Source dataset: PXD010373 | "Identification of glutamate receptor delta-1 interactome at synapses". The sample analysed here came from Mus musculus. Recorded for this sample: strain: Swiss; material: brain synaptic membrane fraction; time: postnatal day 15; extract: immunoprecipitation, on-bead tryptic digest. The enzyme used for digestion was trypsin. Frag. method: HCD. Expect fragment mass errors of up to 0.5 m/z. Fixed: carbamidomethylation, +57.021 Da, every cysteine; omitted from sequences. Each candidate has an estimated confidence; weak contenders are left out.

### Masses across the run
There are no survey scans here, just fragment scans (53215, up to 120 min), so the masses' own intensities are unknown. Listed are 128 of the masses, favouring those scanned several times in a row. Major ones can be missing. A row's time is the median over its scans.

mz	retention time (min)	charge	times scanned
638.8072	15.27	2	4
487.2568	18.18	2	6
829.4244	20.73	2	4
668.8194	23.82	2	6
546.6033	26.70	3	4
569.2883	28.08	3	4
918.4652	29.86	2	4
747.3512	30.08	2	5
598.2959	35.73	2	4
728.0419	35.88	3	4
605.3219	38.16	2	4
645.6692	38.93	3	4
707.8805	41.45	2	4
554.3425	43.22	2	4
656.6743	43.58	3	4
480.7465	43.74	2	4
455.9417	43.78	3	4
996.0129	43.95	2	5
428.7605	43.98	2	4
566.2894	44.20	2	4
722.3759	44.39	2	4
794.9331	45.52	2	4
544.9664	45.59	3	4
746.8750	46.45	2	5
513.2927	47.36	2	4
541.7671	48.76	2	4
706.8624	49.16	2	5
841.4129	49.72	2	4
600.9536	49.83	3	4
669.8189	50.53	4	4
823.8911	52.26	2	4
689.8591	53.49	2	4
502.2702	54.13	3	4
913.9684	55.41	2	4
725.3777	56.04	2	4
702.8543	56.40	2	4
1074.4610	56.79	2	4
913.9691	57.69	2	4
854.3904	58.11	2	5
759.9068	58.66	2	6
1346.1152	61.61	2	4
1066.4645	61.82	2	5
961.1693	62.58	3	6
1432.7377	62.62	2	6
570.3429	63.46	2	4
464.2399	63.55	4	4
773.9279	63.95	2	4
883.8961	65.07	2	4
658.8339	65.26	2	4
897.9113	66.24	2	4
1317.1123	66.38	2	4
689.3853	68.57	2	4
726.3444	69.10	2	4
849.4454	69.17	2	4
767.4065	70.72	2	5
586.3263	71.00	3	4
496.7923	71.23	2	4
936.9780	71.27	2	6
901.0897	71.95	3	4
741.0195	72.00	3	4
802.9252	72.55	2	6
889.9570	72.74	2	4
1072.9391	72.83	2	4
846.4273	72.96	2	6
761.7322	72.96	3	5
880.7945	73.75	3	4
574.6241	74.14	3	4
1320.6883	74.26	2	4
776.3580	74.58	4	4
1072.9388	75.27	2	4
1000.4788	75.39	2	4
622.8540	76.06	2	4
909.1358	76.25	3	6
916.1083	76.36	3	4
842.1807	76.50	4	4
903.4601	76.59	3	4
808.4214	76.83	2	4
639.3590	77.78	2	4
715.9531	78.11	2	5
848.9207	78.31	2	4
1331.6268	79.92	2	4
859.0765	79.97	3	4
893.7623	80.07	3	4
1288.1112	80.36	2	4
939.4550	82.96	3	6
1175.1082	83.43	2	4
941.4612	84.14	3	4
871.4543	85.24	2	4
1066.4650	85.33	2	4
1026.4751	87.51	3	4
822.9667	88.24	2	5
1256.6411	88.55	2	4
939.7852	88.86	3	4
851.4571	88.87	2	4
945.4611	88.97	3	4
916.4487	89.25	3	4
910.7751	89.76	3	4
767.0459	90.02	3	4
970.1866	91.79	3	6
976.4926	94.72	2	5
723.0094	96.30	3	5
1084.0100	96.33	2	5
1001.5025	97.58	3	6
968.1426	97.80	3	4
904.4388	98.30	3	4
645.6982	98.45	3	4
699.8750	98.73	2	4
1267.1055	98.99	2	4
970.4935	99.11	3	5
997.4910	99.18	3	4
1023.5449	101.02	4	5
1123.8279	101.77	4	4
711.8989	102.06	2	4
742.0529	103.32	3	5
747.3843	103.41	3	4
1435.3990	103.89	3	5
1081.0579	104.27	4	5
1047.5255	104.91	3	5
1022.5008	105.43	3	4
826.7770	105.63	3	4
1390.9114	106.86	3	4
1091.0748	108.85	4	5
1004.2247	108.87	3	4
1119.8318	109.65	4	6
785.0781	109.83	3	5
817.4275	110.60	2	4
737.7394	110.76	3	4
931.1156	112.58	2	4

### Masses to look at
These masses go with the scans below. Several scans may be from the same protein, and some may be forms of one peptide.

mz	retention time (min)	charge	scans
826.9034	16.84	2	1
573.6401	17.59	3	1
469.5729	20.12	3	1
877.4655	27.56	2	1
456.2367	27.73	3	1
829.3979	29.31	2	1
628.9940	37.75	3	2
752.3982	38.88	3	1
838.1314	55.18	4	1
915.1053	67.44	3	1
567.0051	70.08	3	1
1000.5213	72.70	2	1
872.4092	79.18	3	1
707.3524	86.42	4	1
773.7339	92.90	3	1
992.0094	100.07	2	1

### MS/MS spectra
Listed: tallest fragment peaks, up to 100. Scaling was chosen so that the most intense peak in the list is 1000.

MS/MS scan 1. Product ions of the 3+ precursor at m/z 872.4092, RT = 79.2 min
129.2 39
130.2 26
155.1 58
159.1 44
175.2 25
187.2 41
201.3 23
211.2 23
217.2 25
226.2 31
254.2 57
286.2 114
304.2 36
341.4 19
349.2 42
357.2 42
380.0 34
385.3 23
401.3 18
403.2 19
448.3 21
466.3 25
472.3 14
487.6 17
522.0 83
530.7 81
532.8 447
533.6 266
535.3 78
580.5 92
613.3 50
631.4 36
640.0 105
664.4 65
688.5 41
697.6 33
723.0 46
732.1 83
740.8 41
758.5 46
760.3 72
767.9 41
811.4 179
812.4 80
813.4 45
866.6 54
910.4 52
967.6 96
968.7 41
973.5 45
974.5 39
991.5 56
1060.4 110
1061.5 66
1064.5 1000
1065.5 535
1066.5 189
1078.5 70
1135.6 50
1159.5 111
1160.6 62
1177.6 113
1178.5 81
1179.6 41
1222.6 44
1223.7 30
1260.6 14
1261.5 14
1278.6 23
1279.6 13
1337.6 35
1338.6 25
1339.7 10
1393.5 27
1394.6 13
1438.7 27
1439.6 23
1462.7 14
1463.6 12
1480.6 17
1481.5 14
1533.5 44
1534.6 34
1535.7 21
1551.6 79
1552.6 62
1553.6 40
Call: DVNHFFSGSSVTDSAPGVFESVSSR [high, 99%]
Source protein: Oxysterol-binding protein-related protein 3 (Osbpl3, Q9DBS9)
Assignments: y1 +R at 175.2, y3 +SS at 349.2, y4 +V at 448.3, y5 +S at 535.3, y6 +E at 664.4, y7 +F at 811.4, y8 +V at 910.4, y9 +G at 967.6, y10 +P at 1064.5, y10 2+ at 532.8, y11 +A at 1135.6, y12 +S at 1222.6, y13 +D at 1337.6, y14 +T at 1438.7, b4 at 466.3, b5 +F at 613.3, b6 +F at 760.3, b9 +SGS at 991.5, b10 +S at 1078.5, b12 +VT at 1278.6, b12 2+ at 640.0, b13 +D at 1393.5, b14 2+ +S at 740.8, b15 +A at 1551.6, b9-H2O at 973.5, b10-H2O at 1060.4, b11-H2O at 1159.5, b11-H2O 2+ at 580.5, b14-H2O 2+ at 732.1, a2 at 187.2, b11 or b23 2+ at 1177.6, y7 isotope at 812.4, y9 isotope at 968.7, y10 isotope at 1065.5, y12 isotope at 1223.7, b12 isotope at 1279.6, y13 isotope at 1338.6, b13 isotope at 1394.6, y14 isotope at 1439.6, b15 isotope at 1552.6

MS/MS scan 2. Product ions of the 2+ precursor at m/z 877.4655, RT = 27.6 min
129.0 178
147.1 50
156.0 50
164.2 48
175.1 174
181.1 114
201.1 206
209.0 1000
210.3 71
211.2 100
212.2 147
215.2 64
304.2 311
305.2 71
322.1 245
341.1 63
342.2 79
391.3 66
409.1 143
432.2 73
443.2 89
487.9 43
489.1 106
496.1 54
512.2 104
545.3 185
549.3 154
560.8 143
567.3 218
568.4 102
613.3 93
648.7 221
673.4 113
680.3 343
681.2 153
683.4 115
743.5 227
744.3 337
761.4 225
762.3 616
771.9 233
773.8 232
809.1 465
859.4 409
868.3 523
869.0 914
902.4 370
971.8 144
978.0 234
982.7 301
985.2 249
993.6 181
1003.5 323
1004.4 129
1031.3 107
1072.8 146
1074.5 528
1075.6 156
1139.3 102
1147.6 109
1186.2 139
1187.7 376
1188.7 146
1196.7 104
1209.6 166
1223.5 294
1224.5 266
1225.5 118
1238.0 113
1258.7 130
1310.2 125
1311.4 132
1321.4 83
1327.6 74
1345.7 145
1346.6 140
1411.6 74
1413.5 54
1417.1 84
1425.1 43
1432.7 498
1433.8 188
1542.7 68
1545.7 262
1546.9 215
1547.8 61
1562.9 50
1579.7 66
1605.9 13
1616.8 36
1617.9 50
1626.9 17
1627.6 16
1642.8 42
Call: HALSSALAQNTDLKER [high, 99%]
Source protein: Oxysterol-binding protein-related protein 3 (Osbpl3, Q9DBS9)
Assignments: y1 +R at 175.1, y2 +E at 304.2, y3 +K at 432.2, y4 +L at 545.3, y6 +TD at 761.4, y8 +QN at 1003.5, y9 +A at 1074.5, y10 +L at 1187.7, y11 +A at 1258.7, y12 +S at 1345.7, y12 2+ at 673.4, y13 +S at 1432.7, y14 +L at 1545.7, y15 +A at 1616.8, y15 2+ at 809.1, b2 +HA at 209.0, b3 +L at 322.1, b4 +S at 409.1, b5 +S at 496.1, b6 +A at 567.3, b7 +L at 680.3, b10 +AQN at 993.6, b12 +TD at 1209.6, b15 +LKE at 1579.7, y6-H2O at 743.5, y6-NH3 at 744.3, y12-H2O at 1327.6, b4-H2O at 391.3, b6-H2O at 549.3, a2 at 181.1, parent-H2O 2+ at 868.3, b6 isotope at 568.4, b7 isotope at 681.2, y8 isotope at 1004.4, y9 isotope at 1075.6, y10 isotope at 1188.7, y12 isotope at 1346.6, y13 isotope at 1433.8, y14 isotope at 1546.9

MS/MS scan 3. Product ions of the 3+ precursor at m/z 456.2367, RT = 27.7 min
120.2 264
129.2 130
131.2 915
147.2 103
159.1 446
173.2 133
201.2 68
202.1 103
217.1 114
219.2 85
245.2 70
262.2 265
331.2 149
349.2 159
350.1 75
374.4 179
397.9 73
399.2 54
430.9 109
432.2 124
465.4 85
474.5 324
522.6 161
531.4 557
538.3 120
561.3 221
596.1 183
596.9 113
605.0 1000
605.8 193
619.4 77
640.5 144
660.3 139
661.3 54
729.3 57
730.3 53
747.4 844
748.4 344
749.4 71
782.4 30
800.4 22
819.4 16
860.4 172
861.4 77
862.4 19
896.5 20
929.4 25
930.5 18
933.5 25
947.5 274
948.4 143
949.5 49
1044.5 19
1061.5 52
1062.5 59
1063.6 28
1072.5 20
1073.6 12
Call: SAFNSISVEREK [high, 99%]
Source protein: Oxysterol-binding protein-related protein 3 (Osbpl3, Q9DBS9)
Assignments: y1 +K at 147.2, y3 +RE at 432.2, y4 +E at 561.3, y5 +V at 660.3, y5 2+ at 331.2, y6 +S at 747.4, y6 2+ at 374.4, y7 +I at 860.4, y7 2+ at 430.9, y8 +S at 947.5, y8 2+ at 474.5, y9 +N at 1061.5, y9 2+ at 531.4, y10 2+ +F at 605.0, y11 2+ +A at 640.5, b2 +SA at 159.1, y1-H2O at 129.2, y6-H2O at 729.3, y8-H2O at 929.4, y8-H2O 2+ at 465.4, a2 at 131.2, imm. F at 120.2, y5 isotope at 661.3, y6 isotope at 748.4, y7 isotope at 861.4, y8-H2O isotope at 930.5, y8 isotope at 948.4

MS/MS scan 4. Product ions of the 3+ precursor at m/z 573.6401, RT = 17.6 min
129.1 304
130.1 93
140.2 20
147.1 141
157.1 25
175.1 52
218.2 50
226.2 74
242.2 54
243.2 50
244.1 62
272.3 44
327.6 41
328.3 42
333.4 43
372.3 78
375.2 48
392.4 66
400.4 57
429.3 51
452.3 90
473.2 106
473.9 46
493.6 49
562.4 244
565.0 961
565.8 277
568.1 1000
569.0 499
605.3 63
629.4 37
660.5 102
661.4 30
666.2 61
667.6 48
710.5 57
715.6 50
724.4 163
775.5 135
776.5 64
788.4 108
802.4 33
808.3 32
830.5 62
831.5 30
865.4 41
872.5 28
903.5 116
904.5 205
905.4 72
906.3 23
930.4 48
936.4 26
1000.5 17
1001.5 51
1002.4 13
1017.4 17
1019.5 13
Call: RRVLEENGVEHQPR [high, 99%]
Source protein: Oxysterol-binding protein-related protein 3 (Osbpl3, Q9DBS9)
Assignments: y1 +R at 175.1, y2 +P at 272.3, y3 +Q at 400.4, y5 +EH at 666.2, y8 +NGV at 936.4, b6 2+ at 392.4, b11 2+ at 660.5, b12 2+ +Q at 724.4, a1 at 129.1, parent-H2O 3+ at 568.1

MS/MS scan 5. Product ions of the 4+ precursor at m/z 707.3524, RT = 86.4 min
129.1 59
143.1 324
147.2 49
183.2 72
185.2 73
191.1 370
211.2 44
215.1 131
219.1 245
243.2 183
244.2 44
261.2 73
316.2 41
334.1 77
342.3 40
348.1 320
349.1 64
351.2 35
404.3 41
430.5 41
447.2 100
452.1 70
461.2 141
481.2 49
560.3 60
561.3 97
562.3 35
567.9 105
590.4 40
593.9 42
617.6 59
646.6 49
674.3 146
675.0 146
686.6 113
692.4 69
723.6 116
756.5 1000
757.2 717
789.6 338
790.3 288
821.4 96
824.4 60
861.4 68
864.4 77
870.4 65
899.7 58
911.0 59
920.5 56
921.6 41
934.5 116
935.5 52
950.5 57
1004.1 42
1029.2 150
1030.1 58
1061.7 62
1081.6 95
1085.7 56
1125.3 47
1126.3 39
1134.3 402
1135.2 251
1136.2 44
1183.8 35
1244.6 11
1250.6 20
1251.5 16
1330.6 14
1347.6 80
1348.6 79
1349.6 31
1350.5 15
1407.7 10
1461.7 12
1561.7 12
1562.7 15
Call: SMEIVPIGTTHVTLPAFGDHFEWNK [high, 99%]
Source protein: Oxysterol-binding protein-related protein 3 (Osbpl3, Q9DBS9)
Assignments: y1 +K at 147.2, y2 +N at 261.2, y3 +W at 447.2, y9 2+ at 590.4, y10 +A at 1250.6, y11 +P at 1347.6, y11 2+ at 674.3, y13 +TL at 1561.7, y15 2+ +HV at 899.7, y18 2+ +GTT at 1029.2, y18 3+ at 686.6, y19 2+ +I at 1085.7, y20 2+ +P at 1134.3, y20 3+ at 756.5, y21 2+ +V at 1183.8, b2 +SM at 219.1, b3 +E at 348.1, b4 +I at 461.2, b5 +V at 560.3, b16 2+ at 824.4, y1-H2O at 129.1, y2-H2O at 243.2, a2 at 191.1, y10 isotope at 1251.5, y11 isotope at 1348.6

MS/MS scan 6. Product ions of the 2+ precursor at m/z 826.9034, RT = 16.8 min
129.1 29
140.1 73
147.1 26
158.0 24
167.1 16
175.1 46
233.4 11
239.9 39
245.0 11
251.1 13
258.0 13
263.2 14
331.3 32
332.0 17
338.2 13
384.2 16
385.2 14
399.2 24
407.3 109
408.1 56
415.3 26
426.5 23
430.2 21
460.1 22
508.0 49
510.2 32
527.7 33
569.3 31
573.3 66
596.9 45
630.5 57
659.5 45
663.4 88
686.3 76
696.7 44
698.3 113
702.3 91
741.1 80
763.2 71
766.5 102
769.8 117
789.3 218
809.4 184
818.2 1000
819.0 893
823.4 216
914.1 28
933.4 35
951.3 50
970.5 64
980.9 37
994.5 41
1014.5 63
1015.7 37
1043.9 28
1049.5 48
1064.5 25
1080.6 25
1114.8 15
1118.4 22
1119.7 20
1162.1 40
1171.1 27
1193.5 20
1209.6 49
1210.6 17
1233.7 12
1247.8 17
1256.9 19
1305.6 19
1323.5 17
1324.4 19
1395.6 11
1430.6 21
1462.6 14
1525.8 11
Call: QEADEEKHLNQGVR [high, 99%]
Source protein: Ephrin type-A receptor 4 (Epha4, Q03137)
Assignments: y1 +R at 175.1, y3 +GV at 331.3, y6 +LNQ at 686.3, y7 +H at 823.4, y9 +EK at 1080.6, y10 +E at 1209.6, y12 2+ +AD at 698.3, b2 +QE at 258.0, b6 at 702.3, y1-NH3 at 158.0, parent-H2O 2+ at 818.2, y10 isotope at 1210.6

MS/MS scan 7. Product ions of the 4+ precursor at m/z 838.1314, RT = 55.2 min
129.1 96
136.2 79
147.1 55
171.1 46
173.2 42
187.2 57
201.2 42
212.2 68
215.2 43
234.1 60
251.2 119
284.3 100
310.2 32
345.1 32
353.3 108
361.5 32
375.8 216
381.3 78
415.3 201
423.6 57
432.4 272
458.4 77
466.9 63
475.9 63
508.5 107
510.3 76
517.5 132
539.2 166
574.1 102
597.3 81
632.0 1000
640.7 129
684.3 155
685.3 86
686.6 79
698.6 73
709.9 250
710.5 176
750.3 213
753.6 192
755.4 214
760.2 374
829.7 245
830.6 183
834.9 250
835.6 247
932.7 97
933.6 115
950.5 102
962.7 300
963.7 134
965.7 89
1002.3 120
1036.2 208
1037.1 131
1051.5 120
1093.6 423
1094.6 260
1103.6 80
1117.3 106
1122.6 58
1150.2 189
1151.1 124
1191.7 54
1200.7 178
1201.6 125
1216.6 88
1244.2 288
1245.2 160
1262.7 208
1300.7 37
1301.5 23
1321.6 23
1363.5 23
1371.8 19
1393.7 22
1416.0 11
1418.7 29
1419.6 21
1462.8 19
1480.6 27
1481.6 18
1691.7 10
Call: LHSSNPNLSTLDFGEEKSYSDGSEASSEFSK [high, 99%]
Source protein: Oxysterol-binding protein-related protein 3 (Osbpl3, Q9DBS9)
Assignments: y1 +K at 147.1, y2 +S at 234.1, y3 +F at 381.3, y4 +E at 510.3, y5 +S at 597.3, y6 +S at 684.3, y7 +A at 755.4, y13 at 1393.7, y14 +S at 1480.6, y18 2+ at 962.7, y19 2+ +F at 1036.2, y20 2+ +D at 1093.6, y21 2+ +L at 1150.2, y22 2+ +T at 1200.7, y23 2+ +S at 1244.2, y24 2+ +L at 1300.7, b2 +LH at 251.2, b5 +SSN at 539.2, b7 +PN at 750.3, b7 2+ at 375.8, b8 2+ +L at 432.4, b9 +S at 950.5, b9 2+ at 475.9, b10 +T at 1051.5, b12 2+ +LD at 640.7, y1-H2O at 129.1, y22-H2O 2+ at 1191.7, b12-NH3 at 1262.7, a3 at 310.2, imm. Y at 136.2, y6 isotope at 685.3, y14 isotope at 1481.6

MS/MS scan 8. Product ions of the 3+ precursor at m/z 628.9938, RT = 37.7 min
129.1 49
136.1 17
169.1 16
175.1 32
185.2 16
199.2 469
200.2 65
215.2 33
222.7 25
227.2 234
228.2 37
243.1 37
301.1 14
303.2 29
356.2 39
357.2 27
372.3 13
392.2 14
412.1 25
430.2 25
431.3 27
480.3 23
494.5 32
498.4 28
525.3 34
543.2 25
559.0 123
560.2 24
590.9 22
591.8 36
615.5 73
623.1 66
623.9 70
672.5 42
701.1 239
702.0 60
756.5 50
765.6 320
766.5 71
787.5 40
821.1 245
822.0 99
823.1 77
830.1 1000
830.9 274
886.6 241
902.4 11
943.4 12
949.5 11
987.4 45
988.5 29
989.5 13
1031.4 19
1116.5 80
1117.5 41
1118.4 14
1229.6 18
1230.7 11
Call: LLEEGNIEEAEVQKQR [high, 99%]
Source protein: Oxysterol-binding protein-related protein 3 (Osbpl3, Q9DBS9)
Assignments: y1 +R at 175.1, y2 +Q at 303.2, y3 +K at 431.3, y6 +EVQ at 787.5, y8 +EA at 987.4, y8 2+ at 494.5, y9 +E at 1116.5, y9 2+ at 559.0, y10 +I at 1229.6, y10 2+ at 615.5, y11 2+ +N at 672.5, y12 2+ +G at 701.1, y13 2+ +E at 765.6, y14 2+ +E at 830.1, y15 2+ +L at 886.6, b2 +LL at 227.2, b3 +E at 356.2, y13-H2O 2+ at 756.5, y14-H2O 2+ at 821.1, a2 at 199.2, y8 isotope at 988.5, y9 isotope at 1117.5, y10 isotope at 1230.7

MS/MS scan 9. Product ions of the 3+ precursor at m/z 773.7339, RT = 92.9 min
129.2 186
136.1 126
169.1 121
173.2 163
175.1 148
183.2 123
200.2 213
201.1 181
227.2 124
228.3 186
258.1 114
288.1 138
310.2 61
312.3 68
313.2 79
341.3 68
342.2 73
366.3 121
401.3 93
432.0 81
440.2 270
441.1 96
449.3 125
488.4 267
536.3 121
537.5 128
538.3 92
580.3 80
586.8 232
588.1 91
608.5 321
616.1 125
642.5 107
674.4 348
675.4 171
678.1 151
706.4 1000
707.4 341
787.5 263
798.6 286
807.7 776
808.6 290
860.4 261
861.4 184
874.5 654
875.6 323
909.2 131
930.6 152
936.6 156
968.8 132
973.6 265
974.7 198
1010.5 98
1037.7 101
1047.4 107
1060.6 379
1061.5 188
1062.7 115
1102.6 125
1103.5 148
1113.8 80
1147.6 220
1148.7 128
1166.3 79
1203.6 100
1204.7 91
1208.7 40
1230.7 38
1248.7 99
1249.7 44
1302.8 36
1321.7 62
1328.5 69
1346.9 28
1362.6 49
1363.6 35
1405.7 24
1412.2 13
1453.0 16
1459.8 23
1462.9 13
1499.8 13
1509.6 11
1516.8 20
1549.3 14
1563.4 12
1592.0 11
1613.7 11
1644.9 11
Call: RTS[Phospho]LPAPGPNTSSVSLWSILR [fairly high, 90%]; or RT[Phospho]SLPAPGPNTSSVSLWSILR [very low, 5%]
These differ only in where the modification sits.
Source protein: Oxysterol-binding protein-related protein 3 (Osbpl3, Q9DBS9)
Assignments under the best match: y1 +R at 175.1, y2 +L at 288.1, y3 +I at 401.3, y4 +S at 488.4, y5 +W at 674.4, y6 +L at 787.5, y7 +S at 874.5, y8 +V at 973.6, y9 +S at 1060.6, y10 +S at 1147.6, y11 +T at 1248.7, y13 +PN at 1459.8, y14 +G at 1516.8, y15 2+ +P at 807.7, b2 +RT at 258.1, b6 at 706.4, b8 +PG at 860.4, b10 2+ +PN at 536.3, b11 2+ +T at 586.8, y11-H2O at 1230.7, y11-H2O 2+ at 616.1, y15-H2O 2+ at 798.6, b4-H3PO4 at 440.2, b6-H3PO4 at 608.5, b13-H2O at 1328.5, a1 at 129.2, b4-H3PO4 isotope at 441.1, y5 isotope at 675.4, b6 isotope at 707.4, b8 isotope at 861.4, y7 isotope at 875.6, y8 isotope at 974.7, y9 isotope at 1061.5, y10 isotope at 1148.7, y11 isotope at 1249.7

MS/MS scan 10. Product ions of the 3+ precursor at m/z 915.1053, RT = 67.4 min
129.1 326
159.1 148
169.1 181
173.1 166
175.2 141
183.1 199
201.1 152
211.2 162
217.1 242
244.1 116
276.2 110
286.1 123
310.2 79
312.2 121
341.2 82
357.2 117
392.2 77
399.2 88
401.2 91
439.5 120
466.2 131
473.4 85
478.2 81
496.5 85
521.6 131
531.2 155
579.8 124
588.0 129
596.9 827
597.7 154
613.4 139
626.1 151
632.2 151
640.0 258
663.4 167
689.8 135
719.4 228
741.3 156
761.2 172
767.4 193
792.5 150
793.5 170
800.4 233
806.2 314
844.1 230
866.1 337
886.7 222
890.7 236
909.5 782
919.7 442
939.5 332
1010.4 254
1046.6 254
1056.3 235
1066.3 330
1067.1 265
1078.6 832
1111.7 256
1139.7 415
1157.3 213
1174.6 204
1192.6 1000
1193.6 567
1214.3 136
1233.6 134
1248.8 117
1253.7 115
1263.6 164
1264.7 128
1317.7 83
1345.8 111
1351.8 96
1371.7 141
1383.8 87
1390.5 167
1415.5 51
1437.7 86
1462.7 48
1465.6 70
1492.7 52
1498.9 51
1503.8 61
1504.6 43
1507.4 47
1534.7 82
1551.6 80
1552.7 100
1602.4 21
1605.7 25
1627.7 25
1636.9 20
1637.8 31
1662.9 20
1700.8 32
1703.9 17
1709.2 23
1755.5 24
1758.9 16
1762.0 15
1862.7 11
Against scan 1, the neutral mass is about 128.09 Da heavier. Shared peaks include scan 1's b4, b5, b10, b12 2+ and b15. Moved by the same mass, divided by the ion's charge: scan 1's y5 to 663.4 (y6 here), y6 to 792.5 (y7 here), y7 to 939.5 (y8 here), y10 to 1192.6 (y11 here), y10 2+ to 596.9 (y11 2+ here).
Call: DVNHFFSGSSVTDSAPGVFESVSSRK [fairly high, 90%]
Source protein: Oxysterol-binding protein-related protein 3 (Osbpl3, Q9DBS9)
Assignments: y6 at 663.4, y7 +E at 792.5, y8 +F at 939.5, y11 +PGV at 1192.6, y11 2+ at 596.9, y12 +A at 1263.6, y14 +DS at 1465.6, y21 2+ at 1066.3, y22 2+ +F at 1139.7, b4 at 466.2, b5 +F at 613.4, b9 2+ at 496.5, b10 +S at 1078.6, b12 2+ +VT at 640.0, b14 2+ +DS at 741.3, b15 +A at 1551.6, y1-H2O at 129.1, y11-H2O at 1174.6, b3-NH3 at 312.2, b14-H2O at 1462.7, b15-H2O 2+ at 767.4, parent-H2O 3+ at 909.5, y11 isotope at 1193.6, y12 isotope at 1264.7

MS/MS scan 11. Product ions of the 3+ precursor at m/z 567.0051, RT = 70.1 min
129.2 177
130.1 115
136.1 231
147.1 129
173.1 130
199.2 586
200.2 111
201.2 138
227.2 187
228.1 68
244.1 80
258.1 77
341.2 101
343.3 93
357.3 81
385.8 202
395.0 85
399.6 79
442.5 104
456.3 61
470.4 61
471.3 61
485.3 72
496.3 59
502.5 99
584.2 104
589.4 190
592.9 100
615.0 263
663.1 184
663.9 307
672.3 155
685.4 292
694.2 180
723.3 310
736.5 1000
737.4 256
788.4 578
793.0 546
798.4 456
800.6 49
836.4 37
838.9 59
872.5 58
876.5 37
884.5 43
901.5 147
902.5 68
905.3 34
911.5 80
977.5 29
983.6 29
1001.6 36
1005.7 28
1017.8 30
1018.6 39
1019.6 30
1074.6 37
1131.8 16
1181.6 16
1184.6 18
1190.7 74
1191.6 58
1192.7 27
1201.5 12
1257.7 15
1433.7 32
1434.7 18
Call: LSLKDQLIAQSLLEK [high, 99%]
Source protein: Rho guanine nucleotide exchange factor 18 (Arhgef18, Q6P9R4)
Assignments: y1 +K at 147.1, y4 +LLE at 502.5, y5 +S at 589.4, y7 +AQ at 788.4, y7 2+ at 395.0, y8 +I at 901.5, y11 +DQL at 1257.7, y14 2+ +SLK at 793.0, b2 +LS at 201.2, b6 at 685.4, b6 2+ at 343.3, b7 +L at 798.4, b8 +I at 911.5, b8 2+ at 456.3, y1-H2O at 129.2, y2-H2O at 258.1, y4-NH3 at 485.3, y7-H2O 2+ at 385.8, y8-NH3 at 884.5, a2 at 173.1, y8-H2O 2+ or b4 at 442.5, y8 isotope at 902.5

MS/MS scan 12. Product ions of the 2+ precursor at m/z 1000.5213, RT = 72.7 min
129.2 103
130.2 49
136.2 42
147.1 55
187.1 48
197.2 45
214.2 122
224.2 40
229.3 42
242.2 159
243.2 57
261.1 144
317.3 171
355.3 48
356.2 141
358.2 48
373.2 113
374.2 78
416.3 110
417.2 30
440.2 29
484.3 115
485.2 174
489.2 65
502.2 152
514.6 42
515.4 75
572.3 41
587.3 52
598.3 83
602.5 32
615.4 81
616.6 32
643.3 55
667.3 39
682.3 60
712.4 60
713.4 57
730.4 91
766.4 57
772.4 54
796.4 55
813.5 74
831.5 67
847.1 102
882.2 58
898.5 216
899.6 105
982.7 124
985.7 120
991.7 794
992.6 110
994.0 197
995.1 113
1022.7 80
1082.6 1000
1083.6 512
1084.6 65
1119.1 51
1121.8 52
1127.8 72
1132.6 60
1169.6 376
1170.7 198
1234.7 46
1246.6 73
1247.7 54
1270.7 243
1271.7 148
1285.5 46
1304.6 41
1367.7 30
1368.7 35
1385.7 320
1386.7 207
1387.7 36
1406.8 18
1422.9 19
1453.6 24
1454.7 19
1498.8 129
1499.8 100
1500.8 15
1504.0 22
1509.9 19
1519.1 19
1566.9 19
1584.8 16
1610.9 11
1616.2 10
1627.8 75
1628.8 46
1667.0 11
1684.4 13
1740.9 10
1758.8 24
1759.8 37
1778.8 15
Call: QLMELDTSPSPSAQVVGLK [high, 99%]
Source protein: Oxysterol-binding protein-related protein 3 (Osbpl3, Q9DBS9)
Assignments: y1 +K at 147.1, y3 +GL at 317.3, y4 +V at 416.3, y5 +V at 515.4, y6 +Q at 643.3, y9 +PSA at 898.5, y10 +S at 985.7, y11 +P at 1082.6, y12 +S at 1169.6, y13 +T at 1270.7, y14 +D at 1385.7, y15 +L at 1498.8, y16 +E at 1627.8, y17 +M at 1758.8, b3 +QLM at 373.2, b4 +E at 502.2, b5 +L at 615.4, b6 +D at 730.4, b7 +T at 831.5, b15 at 1584.8, y1-H2O at 129.2, y14-H2O at 1367.7, y14-NH3 at 1368.7, y16-NH3 at 1610.9, b2-H2O at 224.2, b3-H2O at 355.3, b3-NH3 at 356.2, b4-H2O at 484.3, b4-NH3 at 485.2, b5-NH3 at 598.3, b6-H2O at 712.4, b7-H2O at 813.5, a2 at 214.2, a5 at 587.3, b2 or y2-H2O at 242.2, parent-H2O 2+ at 991.7, y4 isotope at 417.2, b5 isotope at 616.6, y9 isotope at 899.6, y11 isotope at 1083.6, y12 isotope at 1170.7, y13 isotope at 1271.7, y14 isotope at 1386.7, y15 isotope at 1499.8, y16 isotope at 1628.8

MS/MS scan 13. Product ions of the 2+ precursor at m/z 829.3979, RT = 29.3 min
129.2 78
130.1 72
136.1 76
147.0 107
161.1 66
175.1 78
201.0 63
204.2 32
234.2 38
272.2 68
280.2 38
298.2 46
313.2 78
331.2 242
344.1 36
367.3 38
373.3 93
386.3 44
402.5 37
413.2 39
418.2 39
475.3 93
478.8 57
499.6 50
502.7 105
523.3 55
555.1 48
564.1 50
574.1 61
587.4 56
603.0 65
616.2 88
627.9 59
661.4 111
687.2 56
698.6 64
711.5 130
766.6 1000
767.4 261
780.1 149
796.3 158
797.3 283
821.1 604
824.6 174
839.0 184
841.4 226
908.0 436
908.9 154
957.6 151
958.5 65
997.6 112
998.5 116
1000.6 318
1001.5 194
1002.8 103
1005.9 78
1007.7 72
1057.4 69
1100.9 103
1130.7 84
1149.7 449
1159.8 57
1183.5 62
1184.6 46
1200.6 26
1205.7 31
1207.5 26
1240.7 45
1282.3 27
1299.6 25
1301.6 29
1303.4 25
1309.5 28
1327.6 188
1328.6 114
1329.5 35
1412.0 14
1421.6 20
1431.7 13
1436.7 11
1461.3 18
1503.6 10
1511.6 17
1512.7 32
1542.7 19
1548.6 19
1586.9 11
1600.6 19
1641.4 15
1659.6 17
Call: RAETFGGYDSVGSPSK [high, 99%]
Source protein: Rho guanine nucleotide exchange factor 18 (Arhgef18, Q6P9R4)
Assignments: y1 +K at 147.0, y2 +S at 234.2, y3 +P at 331.2, y4 +S at 418.2, y5 +G at 475.3, y7 +SV at 661.4, y12 at 1200.6, y13 +T at 1301.6, b9 at 997.6, b12 +SVG at 1240.7, b13 +S at 1327.6, b15 +PS at 1511.6, y3-H2O at 313.2, b5-H2O at 587.4, b13-H2O at 1309.5, a13 at 1299.6, imm. Y at 136.1, b13 isotope at 1328.6

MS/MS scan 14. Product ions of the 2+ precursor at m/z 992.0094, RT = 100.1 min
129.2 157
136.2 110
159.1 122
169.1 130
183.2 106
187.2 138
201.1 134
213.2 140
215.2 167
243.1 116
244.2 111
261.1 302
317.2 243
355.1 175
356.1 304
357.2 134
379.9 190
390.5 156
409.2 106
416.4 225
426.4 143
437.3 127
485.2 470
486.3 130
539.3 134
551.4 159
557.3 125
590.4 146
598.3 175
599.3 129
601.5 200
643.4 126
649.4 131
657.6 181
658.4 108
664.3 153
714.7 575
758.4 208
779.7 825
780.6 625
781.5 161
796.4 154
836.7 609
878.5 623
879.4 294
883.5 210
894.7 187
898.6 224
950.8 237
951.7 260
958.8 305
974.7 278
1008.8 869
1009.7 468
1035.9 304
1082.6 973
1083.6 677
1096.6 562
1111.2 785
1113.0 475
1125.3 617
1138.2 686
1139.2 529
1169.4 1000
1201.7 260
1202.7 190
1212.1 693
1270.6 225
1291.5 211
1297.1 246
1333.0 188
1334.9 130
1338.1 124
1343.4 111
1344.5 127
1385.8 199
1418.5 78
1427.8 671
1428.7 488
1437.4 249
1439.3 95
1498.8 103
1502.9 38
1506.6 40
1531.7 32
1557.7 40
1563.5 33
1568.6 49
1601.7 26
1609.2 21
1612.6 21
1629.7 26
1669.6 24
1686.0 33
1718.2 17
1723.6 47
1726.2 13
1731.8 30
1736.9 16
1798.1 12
Compared with scan 12, the neutral mass is about 17.02 Da lighter. Recurring here: that scan's y3, y4, y6, y9, y11, y13, y14 and y15. Moved by the same mass: scan 12's b3 to 356.1, b4 to 485.2, b5 to 598.3.
Call: [Gln->pyro-Glu]-QLMELDTSPSPSAQVVGLK [high, 99%]
Source protein: Oxysterol-binding protein-related protein 3 (Osbpl3, Q9DBS9)
Assignments: y3 +GLK at 317.2, y4 +V at 416.4, y6 +QV at 643.4, y9 +PSA at 898.6, y11 +PS at 1082.6, y13 +TS at 1270.6, y14 +D at 1385.8, y15 +L at 1498.8, b3 +[Gln->pyro-Glu]-QLM at 356.1, b4 +E at 485.2, b5 +L at 598.3, y2-NH3 at 243.1, b7-H2O at 796.4, b8-H2O at 883.5, b4 isotope at 486.3, y11 isotope at 1083.6

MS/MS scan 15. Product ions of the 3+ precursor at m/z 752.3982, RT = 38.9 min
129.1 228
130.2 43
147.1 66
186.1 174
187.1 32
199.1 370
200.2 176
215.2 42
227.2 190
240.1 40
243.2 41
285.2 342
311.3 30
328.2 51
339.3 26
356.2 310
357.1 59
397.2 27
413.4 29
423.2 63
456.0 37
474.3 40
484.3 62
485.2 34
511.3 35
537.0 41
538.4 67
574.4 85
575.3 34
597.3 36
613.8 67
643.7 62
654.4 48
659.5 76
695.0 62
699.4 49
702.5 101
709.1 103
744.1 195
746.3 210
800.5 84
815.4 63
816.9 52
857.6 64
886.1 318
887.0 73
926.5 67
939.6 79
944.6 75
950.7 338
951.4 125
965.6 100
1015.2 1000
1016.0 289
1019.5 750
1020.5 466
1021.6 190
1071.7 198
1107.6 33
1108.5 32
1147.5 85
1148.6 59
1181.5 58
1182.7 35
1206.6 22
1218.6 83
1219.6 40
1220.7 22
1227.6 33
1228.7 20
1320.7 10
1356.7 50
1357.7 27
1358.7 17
Against scan 8, this peptide measures about 370.21 Da heavier. Recurring here: that scan's b2 and b3. Shifted by that mass, divided by the ion's charge: scan 8's y9 2+ to 744.1 (y12 2+ here), y10 2+ to 800.5 (y13 2+ here), y11 2+ to 857.6 (y14 2+ here), y12 2+ to 886.1 (y15 2+ here), y13 2+ to 950.7 (y16 2+ here).
Call: LLEEGNIEEAEVQKQRIEK [high, 99%]
Source protein: Oxysterol-binding protein-related protein 3 (Osbpl3, Q9DBS9)
Assignments: y1 +K at 147.1, y12 2+ at 744.1, y13 2+ +I at 800.5, y14 2+ +N at 857.6, y15 2+ +G at 886.1, y16 2+ +E at 950.7, y17 2+ +E at 1015.2, y18 2+ +L at 1071.7, b2 +LL at 227.2, b3 +E at 356.2, b11 at 1227.6, y1-H2O at 129.1, a2 at 199.1, a3 at 328.2, y18-H2O 3+ or y18-NH3 3+ at 709.1, b3 isotope at 357.1

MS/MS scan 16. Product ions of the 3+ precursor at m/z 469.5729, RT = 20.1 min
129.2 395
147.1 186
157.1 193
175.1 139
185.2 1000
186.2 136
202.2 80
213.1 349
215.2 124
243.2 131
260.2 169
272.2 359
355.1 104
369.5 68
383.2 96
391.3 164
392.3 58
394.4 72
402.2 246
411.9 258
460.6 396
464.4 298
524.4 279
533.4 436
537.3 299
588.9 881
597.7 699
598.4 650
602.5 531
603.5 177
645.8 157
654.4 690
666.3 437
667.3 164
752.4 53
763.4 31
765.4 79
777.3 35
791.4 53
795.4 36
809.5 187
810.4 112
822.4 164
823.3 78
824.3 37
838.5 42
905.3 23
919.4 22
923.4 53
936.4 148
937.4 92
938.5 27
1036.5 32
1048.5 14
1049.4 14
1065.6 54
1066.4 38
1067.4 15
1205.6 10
Relative to scan 4, the neutral mass is about 312.20 Da lighter. Shared peaks include scan 4's y1, y2, y5 and y8.
Call: VLEENGVEHQPR [high, 99%]
Source protein: Oxysterol-binding protein-related protein 3 (Osbpl3, Q9DBS9)
Assignments: y1 +R at 175.1, y2 +P at 272.2, y4 +HQ at 537.3, y5 +E at 666.3, y6 +V at 765.4, y6 2+ at 383.2, y7 +G at 822.4, y7 2+ at 411.9, y8 +N at 936.4, y9 +E at 1065.6, y9 2+ at 533.4, y10 2+ +E at 597.7, y11 2+ +L at 654.4, b2 +VL at 213.1, y1-H2O at 157.1, y8-NH3 at 919.4, y9-H2O 2+ at 524.4, y10-H2O 2+ at 588.9, a2 at 185.2, y11-NH3 2+ or y11-H2O 2+ at 645.8, y5 isotope at 667.3, y7 isotope at 823.3, y8 isotope at 937.4, y9 isotope at 1066.4

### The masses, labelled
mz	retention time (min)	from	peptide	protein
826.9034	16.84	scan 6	QEADEEKHLNQGVR	Epha4
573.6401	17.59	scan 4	RRVLEENGVEHQPR	Osbpl3
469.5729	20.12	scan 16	VLEENGVEHQPR	Osbpl3
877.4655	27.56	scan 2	HALSSALAQNTDLKER	Osbpl3
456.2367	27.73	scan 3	SAFNSISVEREK	Osbpl3
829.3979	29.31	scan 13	RAETFGGYDSVGSPSK	Arhgef18
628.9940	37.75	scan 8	LLEEGNIEEAEVQKQR	Osbpl3
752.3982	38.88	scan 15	LLEEGNIEEAEVQKQRIEK	Osbpl3
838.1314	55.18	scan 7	LHSSNPNLSTLDFGEEKSYSDGSEASSEFSK	Osbpl3
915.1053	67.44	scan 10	DVNHFFSGSSVTDSAPGVFESVSSRK	Osbpl3
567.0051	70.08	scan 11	LSLKDQLIAQSLLEK	Arhgef18
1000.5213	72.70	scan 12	QLMELDTSPSPSAQVVGLK	Osbpl3
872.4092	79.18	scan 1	DVNHFFSGSSVTDSAPGVFESVSSR	Osbpl3
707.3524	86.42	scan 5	SMEIVPIGTTHVTLPAFGDHFEWNK	Osbpl3
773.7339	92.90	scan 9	RTS[Phospho]LPAPGPNTSSVSLWSILR (site uncertain)	Osbpl3
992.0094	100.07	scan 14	[Gln->pyro-Glu]-QLMELDTSPSPSAQVVGLK	Osbpl3

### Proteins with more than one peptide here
- Scans 1, 2, 3, 4, 5, 7, 8, 9, 10, 12, 14, 15 and 16: 12 peptides of Oxysterol-binding protein-related protein 3 (Osbpl3, Q9DBS9). These scans cover residues 157-182, 269-299, 317-328, 331-365, 481-501, 629-653, 784-802 and 808-821 of its 855 residues.
- Scans 11 and 13: 2 peptides of Rho guanine nucleotide exchange factor 18 (Arhgef18, Q6P9R4). These scans cover residues 858-872 and 949-964 of its 1405 residues.